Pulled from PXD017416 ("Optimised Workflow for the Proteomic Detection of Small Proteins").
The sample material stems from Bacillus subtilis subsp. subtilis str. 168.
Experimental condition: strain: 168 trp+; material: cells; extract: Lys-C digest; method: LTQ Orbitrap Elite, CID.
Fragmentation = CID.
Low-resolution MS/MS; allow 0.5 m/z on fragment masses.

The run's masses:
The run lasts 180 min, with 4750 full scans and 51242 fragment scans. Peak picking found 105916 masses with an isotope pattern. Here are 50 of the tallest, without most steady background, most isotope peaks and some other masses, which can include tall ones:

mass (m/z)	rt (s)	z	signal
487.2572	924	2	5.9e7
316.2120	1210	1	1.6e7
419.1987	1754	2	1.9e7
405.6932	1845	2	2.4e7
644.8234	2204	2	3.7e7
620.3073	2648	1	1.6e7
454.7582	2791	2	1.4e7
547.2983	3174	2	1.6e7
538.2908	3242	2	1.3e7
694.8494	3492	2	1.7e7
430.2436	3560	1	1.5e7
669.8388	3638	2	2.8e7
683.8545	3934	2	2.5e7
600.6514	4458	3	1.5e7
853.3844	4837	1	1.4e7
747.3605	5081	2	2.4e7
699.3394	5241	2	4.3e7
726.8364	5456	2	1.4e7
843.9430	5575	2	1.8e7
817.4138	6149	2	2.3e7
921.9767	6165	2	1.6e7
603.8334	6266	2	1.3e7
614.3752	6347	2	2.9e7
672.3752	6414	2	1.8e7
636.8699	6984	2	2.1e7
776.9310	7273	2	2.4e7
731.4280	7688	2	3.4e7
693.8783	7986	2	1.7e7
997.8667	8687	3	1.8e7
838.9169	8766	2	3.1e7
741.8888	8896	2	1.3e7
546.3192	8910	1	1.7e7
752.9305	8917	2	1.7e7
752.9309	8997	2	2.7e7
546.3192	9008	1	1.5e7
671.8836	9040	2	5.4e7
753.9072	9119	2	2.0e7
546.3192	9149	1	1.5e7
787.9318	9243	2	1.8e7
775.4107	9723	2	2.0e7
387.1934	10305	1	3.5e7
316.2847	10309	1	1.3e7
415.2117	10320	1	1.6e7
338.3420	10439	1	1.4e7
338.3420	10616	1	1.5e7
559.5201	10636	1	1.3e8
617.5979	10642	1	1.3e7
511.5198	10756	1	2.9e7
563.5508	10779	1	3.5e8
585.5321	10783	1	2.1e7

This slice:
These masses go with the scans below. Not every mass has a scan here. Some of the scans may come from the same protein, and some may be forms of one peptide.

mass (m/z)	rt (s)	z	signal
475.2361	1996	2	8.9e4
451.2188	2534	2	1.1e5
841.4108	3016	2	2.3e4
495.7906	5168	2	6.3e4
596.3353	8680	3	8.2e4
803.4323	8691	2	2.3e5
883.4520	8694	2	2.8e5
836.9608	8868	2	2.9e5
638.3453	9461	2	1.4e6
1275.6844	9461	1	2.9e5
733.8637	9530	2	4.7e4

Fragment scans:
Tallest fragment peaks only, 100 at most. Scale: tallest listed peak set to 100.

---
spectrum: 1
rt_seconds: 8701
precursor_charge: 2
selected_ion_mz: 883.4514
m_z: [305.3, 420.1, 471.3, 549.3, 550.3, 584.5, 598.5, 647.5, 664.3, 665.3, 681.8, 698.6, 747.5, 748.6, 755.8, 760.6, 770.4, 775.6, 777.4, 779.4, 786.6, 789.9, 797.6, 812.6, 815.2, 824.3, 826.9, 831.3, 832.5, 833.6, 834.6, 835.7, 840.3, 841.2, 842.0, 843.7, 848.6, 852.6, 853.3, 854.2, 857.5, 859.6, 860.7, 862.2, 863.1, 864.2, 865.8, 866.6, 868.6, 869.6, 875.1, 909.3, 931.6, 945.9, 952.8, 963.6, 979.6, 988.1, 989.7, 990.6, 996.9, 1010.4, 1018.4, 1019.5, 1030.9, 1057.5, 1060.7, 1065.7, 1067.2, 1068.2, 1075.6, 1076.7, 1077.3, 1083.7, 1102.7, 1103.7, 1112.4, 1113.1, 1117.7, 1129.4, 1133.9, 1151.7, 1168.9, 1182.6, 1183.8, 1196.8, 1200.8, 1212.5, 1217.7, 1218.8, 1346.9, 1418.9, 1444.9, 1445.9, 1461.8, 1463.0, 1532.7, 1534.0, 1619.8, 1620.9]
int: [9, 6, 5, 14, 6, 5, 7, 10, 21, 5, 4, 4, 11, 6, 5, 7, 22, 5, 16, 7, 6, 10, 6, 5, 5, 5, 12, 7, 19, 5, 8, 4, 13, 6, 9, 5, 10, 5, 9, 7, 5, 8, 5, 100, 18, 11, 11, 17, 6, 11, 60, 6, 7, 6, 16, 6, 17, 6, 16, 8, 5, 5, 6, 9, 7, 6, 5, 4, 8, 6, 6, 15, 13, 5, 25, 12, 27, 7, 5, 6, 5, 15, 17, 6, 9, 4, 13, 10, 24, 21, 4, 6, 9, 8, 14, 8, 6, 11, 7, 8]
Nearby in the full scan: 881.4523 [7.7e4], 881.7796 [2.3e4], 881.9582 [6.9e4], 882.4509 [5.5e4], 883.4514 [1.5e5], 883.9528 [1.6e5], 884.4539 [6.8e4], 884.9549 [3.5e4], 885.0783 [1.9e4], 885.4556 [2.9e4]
Peptide call: (+43.01)-AISRIYELLDEDASK
How sure: 80%
Source protein: Protein DegV (degV, P32436), if the peptide is right
What each peak is: b9 = 1102.7, b10 = 1217.7, b10 isotope = 1218.8, y6 = 664.3, b8 = 989.7, y7 = 777.4, y5 = 549.3, b12 = 1461.8, b10-NH3 = 1200.8, b9 isotope = 1103.7, b6 = 747.5, y9 = 1019.5, y3 = 305.3, b8 isotope = 990.6, b12 isotope = 1463.0, b14 isotope = 1620.9, b7-NH3 = 859.6, b14 = 1619.8, b13 = 1532.7, y5 isotope = 550.3, y10 = 1182.6, b6 isotope = 748.6, b5 = 584.5, b7-NH3 isotope = 860.7, b4 = 471.3, y6 isotope = 665.3, b11 = 1346.9

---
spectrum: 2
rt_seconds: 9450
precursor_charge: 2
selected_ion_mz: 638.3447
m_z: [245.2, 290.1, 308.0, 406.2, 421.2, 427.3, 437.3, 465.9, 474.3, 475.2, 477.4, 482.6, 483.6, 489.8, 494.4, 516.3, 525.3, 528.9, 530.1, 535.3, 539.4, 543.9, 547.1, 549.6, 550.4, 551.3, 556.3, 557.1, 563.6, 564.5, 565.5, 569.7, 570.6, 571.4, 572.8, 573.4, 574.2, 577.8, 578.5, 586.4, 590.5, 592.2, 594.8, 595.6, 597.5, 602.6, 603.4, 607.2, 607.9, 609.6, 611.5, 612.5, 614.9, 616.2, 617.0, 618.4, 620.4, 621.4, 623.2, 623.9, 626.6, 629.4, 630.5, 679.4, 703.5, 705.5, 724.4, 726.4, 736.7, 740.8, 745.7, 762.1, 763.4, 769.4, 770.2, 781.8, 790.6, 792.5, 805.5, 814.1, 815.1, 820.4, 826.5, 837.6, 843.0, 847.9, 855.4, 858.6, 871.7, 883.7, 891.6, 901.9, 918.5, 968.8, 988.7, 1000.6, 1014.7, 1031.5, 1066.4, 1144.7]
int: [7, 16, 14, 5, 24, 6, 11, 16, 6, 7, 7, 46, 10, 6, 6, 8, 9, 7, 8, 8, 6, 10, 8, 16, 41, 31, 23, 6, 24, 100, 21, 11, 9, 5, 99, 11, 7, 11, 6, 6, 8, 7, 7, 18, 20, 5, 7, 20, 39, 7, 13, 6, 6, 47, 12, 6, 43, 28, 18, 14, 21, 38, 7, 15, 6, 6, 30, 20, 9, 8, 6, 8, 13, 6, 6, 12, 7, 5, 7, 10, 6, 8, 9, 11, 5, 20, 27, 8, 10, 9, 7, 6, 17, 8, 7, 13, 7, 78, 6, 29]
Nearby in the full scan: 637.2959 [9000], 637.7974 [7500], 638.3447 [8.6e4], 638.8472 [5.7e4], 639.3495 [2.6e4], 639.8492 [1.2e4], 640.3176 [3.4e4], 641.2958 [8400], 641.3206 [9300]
Peptide call: (+43.01)-TYLEEPAALIL
How sure: 90%
Source protein: Dihydrolipoyllysine-residue acetyltransferase component of acetoin cleaving system (acoC, O31550)
What each peak is: b9 = 1031.5, b4 = 550.4, precursor-H2O++ = 629.4, b10 = 1144.7, y8 = 855.4, b3 = 421.2, y6 = 597.5, y7 = 726.4, b8 = 918.5, b2-H2O = 290.1, b5 = 679.4, b2 = 308.0, y8-H2O = 837.6, y9 = 968.8, y2 = 245.2

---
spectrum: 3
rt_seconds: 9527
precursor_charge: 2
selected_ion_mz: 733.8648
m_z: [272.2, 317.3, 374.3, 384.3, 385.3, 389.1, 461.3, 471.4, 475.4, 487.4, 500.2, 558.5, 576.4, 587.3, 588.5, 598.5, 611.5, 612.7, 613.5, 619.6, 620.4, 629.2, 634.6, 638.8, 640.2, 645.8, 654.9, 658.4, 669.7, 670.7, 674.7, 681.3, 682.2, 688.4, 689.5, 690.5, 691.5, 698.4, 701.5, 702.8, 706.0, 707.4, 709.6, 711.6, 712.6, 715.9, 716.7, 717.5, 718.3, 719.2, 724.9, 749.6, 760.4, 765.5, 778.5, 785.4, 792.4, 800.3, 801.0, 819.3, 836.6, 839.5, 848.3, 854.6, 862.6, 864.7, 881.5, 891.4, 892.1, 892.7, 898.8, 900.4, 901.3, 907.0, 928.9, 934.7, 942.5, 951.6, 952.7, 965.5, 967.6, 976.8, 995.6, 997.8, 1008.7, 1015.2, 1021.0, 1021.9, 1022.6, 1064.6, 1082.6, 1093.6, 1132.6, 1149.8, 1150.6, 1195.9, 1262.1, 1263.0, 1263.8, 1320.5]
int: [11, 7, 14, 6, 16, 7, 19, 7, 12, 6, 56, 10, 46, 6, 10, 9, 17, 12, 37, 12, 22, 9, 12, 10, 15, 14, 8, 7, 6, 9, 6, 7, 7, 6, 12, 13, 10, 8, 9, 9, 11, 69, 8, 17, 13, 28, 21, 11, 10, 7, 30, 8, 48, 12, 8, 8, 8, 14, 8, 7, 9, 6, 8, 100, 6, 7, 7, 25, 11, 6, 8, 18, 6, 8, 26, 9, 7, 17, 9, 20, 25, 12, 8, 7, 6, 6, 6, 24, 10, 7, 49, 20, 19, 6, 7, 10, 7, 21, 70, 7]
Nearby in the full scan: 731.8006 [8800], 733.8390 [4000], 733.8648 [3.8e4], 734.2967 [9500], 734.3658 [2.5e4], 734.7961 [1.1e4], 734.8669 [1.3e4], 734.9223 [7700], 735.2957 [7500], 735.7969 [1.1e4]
Peptide call: (+43.01)-DIIDLFMDSGLGK
How sure: 90%
Source protein: Chromosome partition protein Smc (smc, P51834)
What each peak is: y8 = 854.6, b11 = 1263.8, y7 = 707.4, b4 = 500.2, y10 = 1082.6, b6 = 760.4, y6 = 576.4, b5 = 613.5, precursor-H2O++ = 724.9, b7 = 891.4, y9 = 967.6, b9 = 1093.6, b10-H2O = 1132.6, y5 = 461.3, b3 = 385.3, y4 = 374.3, y7-NH3 = 690.5, y7-H2O = 689.5, b2 = 272.2, y11 = 1195.9, y11++ = 598.5, y12++ = 654.9, b10 = 1150.6, y3 = 317.3, y10-H2O = 1064.6, b12 = 1320.5

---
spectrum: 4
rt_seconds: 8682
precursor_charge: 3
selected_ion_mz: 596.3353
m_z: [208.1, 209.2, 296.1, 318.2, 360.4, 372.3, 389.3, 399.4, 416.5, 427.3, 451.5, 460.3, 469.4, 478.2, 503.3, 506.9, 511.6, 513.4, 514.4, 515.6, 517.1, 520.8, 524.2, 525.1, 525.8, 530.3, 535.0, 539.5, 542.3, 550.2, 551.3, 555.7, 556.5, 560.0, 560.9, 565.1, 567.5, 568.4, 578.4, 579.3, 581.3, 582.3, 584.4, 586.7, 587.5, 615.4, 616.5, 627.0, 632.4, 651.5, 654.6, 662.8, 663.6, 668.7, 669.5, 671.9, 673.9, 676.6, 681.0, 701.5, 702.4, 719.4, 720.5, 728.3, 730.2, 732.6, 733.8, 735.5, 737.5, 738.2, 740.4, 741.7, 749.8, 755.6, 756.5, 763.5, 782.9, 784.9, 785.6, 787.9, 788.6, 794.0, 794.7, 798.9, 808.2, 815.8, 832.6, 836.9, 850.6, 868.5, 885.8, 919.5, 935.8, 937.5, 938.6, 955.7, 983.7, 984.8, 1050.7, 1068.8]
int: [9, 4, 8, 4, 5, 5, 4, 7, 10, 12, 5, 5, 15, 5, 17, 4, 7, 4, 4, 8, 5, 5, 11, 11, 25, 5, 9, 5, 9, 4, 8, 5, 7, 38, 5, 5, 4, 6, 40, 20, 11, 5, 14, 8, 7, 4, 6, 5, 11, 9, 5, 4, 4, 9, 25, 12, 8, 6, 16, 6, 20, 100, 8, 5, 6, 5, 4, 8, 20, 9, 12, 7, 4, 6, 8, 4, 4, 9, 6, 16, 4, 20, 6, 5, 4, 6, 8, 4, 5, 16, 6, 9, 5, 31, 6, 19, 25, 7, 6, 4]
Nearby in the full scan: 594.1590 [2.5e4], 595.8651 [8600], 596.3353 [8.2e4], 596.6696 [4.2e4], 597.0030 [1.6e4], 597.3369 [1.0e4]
Peptide call: LSLIELAQSISENAK(+43.01)K
How sure: 85%
Source protein: Dihydrolipoyllysine-residue acetyltransferase component of acetoin cleaving system (acoC, O31550)
What each peak is: y6 = 719.4, b11++ = 578.4, y10++ = 560.0, b10-H2O++ = 525.8, b6 = 669.5, y6-NH3 = 702.4, y13++ = 737.5, y14++ = 794.0, b9 = 955.7, y4 = 503.3, y12++ = 681.0, b8 = 868.5, b9-H2O++ = 469.4, y12-H2O++ = 671.9, b7 = 740.4, b4 = 427.3, y5 = 632.4, y9++ = 524.2, y8 = 919.5, b10++ = 535.0, b6-H2O = 651.5, y7 = 832.6, b14++ = 735.5, y6 isotope = 720.5, b5 = 556.5, b10-H2O = 1050.7, y8++ = 460.3, y3-NH3 = 372.3, b10 = 1068.8, y3 = 389.3, y2 = 318.2

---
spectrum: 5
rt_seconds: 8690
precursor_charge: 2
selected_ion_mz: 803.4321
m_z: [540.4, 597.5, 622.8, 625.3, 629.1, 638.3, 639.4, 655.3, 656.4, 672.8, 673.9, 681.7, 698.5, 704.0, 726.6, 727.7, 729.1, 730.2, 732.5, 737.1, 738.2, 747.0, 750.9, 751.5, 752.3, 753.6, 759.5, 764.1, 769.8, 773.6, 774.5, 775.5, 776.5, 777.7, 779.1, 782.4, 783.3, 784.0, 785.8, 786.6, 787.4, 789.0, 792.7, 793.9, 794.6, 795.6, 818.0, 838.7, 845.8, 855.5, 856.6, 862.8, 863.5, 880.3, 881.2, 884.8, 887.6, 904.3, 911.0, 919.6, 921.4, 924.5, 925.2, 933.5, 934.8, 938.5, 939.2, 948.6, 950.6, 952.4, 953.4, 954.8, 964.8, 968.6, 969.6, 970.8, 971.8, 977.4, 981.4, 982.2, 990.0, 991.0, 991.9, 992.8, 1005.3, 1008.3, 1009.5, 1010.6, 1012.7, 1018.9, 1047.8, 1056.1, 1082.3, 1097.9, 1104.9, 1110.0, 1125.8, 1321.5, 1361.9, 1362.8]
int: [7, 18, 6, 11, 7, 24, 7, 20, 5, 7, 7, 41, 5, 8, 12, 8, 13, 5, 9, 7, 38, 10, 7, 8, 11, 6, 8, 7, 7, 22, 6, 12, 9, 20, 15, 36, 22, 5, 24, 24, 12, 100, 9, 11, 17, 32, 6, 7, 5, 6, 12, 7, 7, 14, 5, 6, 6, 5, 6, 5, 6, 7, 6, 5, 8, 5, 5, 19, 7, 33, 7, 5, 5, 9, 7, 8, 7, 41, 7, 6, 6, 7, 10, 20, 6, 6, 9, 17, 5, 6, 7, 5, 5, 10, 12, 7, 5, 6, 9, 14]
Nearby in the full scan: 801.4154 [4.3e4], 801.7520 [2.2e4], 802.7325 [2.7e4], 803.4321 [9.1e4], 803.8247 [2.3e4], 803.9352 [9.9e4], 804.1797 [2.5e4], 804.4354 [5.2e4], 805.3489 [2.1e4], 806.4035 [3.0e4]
Peptide call: (+43.01)-AMKTYLEEPAALIL
How sure: 35%
Source protein: Dihydrolipoyllysine-residue acetyltransferase component of acetoin cleaving system (acoC, O31550), if the peptide is right
What each peak is: b12++ = 681.7, b13++ = 738.2, b5 = 638.3, y6 = 597.5, precursor-H2O++ = 794.6, b7 = 880.3, y7 = 726.6, b8 = 1009.5, y9 = 968.6, b12 = 1361.9, b6 = 751.5, b5 isotope = 639.4, y9-H2O = 950.6, y9 isotope = 969.6, y8 = 855.5, b7 isotope = 881.2

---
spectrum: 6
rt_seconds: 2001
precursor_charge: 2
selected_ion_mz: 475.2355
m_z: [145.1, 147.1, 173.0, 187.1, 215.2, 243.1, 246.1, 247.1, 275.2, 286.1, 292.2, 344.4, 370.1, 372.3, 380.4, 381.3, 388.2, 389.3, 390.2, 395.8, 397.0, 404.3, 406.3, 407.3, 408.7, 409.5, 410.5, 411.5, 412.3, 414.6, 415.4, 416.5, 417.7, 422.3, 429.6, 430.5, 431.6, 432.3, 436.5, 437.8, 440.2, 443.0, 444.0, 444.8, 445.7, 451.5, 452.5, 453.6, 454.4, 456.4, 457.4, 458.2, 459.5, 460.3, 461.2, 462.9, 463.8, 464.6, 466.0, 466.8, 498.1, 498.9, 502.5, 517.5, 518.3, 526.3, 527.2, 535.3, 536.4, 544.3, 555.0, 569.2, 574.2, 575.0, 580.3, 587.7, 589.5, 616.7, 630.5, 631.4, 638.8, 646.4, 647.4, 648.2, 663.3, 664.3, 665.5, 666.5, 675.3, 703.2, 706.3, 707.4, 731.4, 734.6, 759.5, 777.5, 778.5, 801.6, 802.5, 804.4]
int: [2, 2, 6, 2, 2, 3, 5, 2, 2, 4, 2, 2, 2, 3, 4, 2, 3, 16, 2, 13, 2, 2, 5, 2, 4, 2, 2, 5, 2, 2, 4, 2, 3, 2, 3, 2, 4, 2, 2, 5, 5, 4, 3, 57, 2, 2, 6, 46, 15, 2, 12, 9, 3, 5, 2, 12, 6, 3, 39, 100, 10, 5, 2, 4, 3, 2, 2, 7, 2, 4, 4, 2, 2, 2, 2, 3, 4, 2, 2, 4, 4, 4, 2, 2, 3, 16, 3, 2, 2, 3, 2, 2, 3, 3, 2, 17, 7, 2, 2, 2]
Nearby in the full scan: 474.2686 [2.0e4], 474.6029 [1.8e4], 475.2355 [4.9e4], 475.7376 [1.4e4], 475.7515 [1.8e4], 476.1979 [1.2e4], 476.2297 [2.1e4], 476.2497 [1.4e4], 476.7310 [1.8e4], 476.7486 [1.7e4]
Peptide call: (+43.01)-ELEEMKK
How sure: 85%
Source protein: Protein DegV (degV, P32436)
What each peak is: precursor-H2O++ = 466.0, y6 = 777.5, y5 = 664.3, y6++ or y3-NH3 = 389.3, y4 = 535.3, y6 isotope = 778.5, b1 = 173.0, y3 = 406.3, b4 = 544.3, y5-H2O = 646.4, b2 = 286.1, y5 isotope = 665.5, y4 isotope = 536.4, y2 = 275.2, y1 = 147.1, b5 = 675.3, y3 isotope = 407.3

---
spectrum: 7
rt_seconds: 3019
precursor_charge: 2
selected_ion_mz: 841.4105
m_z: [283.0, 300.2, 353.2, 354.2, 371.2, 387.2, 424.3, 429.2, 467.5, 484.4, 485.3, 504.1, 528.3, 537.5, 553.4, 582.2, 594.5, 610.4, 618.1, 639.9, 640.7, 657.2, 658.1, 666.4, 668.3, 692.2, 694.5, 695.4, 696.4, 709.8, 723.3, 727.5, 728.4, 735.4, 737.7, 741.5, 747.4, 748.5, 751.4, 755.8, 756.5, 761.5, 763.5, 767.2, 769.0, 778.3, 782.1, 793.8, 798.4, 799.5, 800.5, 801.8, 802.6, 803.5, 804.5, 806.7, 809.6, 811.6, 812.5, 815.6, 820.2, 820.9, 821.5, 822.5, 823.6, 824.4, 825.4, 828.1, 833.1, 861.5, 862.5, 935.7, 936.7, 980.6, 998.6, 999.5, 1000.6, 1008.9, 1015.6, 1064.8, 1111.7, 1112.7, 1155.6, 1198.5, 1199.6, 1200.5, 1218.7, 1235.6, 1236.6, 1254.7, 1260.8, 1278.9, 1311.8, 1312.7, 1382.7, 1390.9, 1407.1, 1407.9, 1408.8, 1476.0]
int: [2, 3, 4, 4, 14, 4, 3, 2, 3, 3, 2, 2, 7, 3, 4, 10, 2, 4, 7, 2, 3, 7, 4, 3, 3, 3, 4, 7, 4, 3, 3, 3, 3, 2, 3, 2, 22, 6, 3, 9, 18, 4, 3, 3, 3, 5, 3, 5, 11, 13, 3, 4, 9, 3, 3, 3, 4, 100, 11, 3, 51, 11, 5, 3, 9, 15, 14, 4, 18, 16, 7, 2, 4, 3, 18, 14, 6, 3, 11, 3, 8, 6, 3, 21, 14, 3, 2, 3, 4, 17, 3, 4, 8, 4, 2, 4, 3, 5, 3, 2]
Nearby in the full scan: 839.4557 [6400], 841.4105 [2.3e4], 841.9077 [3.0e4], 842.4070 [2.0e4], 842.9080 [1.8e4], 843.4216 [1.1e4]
Peptide call: (+43.01)-QQALSLHNENVEEK
How sure: 80%
Source protein: Chromosome partition protein Smc (smc, P51834), if the peptide is right
What each peak is: y6 = 747.4, y10 = 1198.5, y8 = 998.6, y7 = 861.5, b3 = 371.2, y8 isotope = 999.5, y10 isotope = 1199.6, y13++ = 755.8, y9 = 1111.7, y11 = 1311.8, y7 isotope = 862.5, y9 isotope = 1112.7, y6 isotope = 748.5, b7 = 821.5, y3-H2O = 387.2, b5-H2O = 553.4, y11 isotope = 1312.7, b3-H2O = 353.2, b4 = 484.4, y8-H2O = 980.6, b6-H2O = 666.4, b2 = 300.2, b7 isotope = 822.5, y12 = 1382.7, b8 = 935.7

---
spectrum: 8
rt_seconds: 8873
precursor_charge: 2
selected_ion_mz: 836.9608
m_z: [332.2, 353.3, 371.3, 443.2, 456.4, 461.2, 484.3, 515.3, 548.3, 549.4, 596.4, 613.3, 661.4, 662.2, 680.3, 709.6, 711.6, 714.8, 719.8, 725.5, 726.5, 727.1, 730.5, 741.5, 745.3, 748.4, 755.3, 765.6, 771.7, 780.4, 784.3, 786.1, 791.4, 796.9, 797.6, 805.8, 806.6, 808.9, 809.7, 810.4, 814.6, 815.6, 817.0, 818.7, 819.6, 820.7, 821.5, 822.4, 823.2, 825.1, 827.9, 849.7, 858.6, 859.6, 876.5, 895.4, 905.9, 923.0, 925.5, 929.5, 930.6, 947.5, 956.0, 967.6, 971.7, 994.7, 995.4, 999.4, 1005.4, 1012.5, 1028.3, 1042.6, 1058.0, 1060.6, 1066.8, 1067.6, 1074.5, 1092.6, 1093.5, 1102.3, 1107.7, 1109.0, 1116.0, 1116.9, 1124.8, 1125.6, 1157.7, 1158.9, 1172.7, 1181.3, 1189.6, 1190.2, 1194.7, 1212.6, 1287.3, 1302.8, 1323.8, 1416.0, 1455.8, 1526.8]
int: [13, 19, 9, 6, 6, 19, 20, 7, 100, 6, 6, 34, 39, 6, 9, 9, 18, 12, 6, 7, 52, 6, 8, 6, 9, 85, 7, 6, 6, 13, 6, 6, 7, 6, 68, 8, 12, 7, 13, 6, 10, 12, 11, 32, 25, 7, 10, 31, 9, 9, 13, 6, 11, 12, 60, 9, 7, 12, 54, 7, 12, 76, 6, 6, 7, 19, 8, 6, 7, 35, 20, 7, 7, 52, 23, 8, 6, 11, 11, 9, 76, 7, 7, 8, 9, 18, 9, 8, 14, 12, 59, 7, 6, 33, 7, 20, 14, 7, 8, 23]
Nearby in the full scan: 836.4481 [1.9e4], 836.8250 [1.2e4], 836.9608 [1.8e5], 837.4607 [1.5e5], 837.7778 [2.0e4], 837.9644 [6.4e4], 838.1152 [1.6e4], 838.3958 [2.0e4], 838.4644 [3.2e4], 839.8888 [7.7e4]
Peptide call: (+57.02)-LSLIELAQSISENAK
How sure: 70%
Source protein: Dihydrolipoyllysine-residue acetyltransferase component of acetoin cleaving system (acoC, O31550), if the peptide is right
What each peak is: y5 = 548.3, y7 = 748.4, y9 = 947.5, b10-H2O = 1107.7, b7 = 797.6, y8 = 876.5, y11 = 1189.6, b8 = 925.5, y10 = 1060.6, b6 = 726.5, y6 = 661.4, b9 = 1012.5, b5 = 613.3, b11 = 1212.6, b14 = 1526.8, b4 = 484.3, y12 = 1302.8, b3-H2O = 353.3, b9-H2O = 994.7, y4 = 461.2, b10 = 1125.6, b12-H2O = 1323.8, y3 = 332.2, precursor-H2O++ = 827.9, b3 = 371.3, y7-H2O = 730.5, b13 = 1455.8, y10-H2O = 1042.6, y9-H2O = 929.5, b11-H2O = 1194.7, b5-NH3 = 596.4, y4-H2O = 443.2, y5 isotope = 549.4, a4 = 456.4, y6 isotope = 662.2

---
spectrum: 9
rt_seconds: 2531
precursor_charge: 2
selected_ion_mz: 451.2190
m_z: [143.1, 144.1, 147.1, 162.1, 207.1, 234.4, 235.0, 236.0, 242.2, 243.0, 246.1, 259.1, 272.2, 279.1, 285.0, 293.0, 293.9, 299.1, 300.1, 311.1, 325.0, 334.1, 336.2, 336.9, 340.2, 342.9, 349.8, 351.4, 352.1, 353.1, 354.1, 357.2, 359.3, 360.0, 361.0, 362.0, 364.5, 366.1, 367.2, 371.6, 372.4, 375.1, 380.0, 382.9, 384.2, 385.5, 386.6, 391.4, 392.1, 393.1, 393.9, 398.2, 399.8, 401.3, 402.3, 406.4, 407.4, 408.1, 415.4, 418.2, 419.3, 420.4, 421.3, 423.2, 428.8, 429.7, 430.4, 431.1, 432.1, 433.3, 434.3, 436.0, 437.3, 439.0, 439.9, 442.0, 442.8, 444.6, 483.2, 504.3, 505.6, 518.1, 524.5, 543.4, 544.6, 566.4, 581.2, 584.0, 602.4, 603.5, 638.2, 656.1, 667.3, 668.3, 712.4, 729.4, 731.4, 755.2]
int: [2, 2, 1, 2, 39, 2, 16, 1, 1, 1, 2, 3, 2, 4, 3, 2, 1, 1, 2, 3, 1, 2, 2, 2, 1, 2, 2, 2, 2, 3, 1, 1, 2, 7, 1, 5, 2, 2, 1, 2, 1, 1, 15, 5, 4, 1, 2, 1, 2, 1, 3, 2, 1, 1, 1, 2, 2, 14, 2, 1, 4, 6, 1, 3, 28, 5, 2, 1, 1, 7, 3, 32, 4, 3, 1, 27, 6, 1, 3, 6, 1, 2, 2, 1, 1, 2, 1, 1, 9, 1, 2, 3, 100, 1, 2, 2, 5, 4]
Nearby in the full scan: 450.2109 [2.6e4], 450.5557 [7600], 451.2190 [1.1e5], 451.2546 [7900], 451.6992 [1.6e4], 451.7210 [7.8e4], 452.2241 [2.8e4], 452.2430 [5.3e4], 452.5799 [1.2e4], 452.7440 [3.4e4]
Peptide call: SFYEEVK
How sure: 80%
Source protein: Protein DegV (degV, P32436), if the peptide is right
What each peak is: y5 = 667.3, a2 = 207.1, precursor-H2O++ = 442.0, b2 = 235.0, b3-H2O = 380.0, y6++ = 408.1, y4 = 504.3, b6 = 755.2, b5 = 656.1, y2 = 246.1, b3 = 398.2, y5 isotope = 668.3

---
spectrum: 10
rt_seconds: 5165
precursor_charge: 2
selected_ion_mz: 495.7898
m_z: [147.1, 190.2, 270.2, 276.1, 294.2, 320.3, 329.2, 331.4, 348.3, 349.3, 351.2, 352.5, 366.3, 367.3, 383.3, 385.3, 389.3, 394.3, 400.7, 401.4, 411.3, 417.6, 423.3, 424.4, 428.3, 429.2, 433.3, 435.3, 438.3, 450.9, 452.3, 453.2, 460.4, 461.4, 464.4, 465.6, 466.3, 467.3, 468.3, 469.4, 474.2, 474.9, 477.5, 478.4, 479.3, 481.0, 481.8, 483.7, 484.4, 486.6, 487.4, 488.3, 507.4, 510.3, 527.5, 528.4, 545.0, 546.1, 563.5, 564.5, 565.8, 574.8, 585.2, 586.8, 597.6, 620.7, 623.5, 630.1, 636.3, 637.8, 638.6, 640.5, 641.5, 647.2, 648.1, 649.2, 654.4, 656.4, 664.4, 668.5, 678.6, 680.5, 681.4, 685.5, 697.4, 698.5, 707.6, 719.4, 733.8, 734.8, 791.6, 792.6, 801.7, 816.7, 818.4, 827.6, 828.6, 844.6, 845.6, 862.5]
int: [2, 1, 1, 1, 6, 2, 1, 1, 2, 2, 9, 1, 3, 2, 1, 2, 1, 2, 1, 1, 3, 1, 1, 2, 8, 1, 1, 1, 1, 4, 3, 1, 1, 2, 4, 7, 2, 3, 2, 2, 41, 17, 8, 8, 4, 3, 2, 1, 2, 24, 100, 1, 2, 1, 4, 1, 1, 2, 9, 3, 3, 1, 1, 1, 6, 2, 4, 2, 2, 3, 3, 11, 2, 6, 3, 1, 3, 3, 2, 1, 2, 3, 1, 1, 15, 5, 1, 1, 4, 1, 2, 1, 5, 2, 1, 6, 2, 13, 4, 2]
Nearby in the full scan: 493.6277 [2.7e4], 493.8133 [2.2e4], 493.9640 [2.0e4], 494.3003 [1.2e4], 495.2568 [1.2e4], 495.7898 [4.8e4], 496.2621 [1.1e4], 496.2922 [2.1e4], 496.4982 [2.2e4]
Peptide call: (+43.01)-RLDVIGFK
How sure: 85%
Source protein: Chromosome partition protein Smc (smc, P51834)
What each peak is: precursor-H2O++ = 486.6, b6 = 697.4, b7 = 844.6, b5 = 640.5, y5 = 563.5, y3 = 351.2, b3 = 428.3, b7-NH3 = 827.6, y2 = 294.2, b6 isotope = 698.5, b4 = 527.5, b7 isotope = 845.6, b5-NH3 = 623.5, y4 = 464.4, b3-NH3 = 411.3, y5 isotope = 564.5, b6-NH3 = 680.5, y1 = 147.1, y7 = 791.6, b5 isotope = 641.5, b7-NH3 isotope = 828.6, b4 isotope = 528.4, b6-NH3 isotope = 681.4, b3 isotope = 429.2, y7 isotope = 792.6

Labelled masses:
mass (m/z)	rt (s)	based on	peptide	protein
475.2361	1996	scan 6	(+43.01)-ELEEMKK	degV
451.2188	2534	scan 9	SFYEEVK (uncertain)	degV, if the peptide is right
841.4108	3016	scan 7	(+43.01)-QQALSLHNENVEEK (uncertain)	smc, if the peptide is right
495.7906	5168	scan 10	(+43.01)-RLDVIGFK	smc
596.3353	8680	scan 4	LSLIELAQSISENAK(+43.01)K	acoC
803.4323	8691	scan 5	(+43.01)-AMKTYLEEPAALIL (only a guess)	acoC, if the peptide is right
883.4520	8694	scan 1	(+43.01)-AISRIYELLDEDASK (uncertain)	degV, if the peptide is right
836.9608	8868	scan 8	(+57.02)-LSLIELAQSISENAK (uncertain)	acoC, if the peptide is right
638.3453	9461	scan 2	(+43.01)-TYLEEPAALIL	acoC
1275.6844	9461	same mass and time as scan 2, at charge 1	(+43.01)-TYLEEPAALIL	acoC
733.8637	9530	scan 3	(+43.01)-DIIDLFMDSGLGK	smc

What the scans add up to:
- Scans 2 and 4: 2 peptides of Dihydrolipoyllysine-residue acetyltransferase component of acetoin cleaving system (acoC, O31550). These scans cover residues 285-300 and 388-398 of its 398 residues. Scans 5 and 8 may belong here too.
- Scans 3 and 10: 2 peptides of Chromosome partition protein Smc (smc, P51834). These scans cover residues 5-12 and 123-135 of its 1186 residues. Scan 7 may belong here too.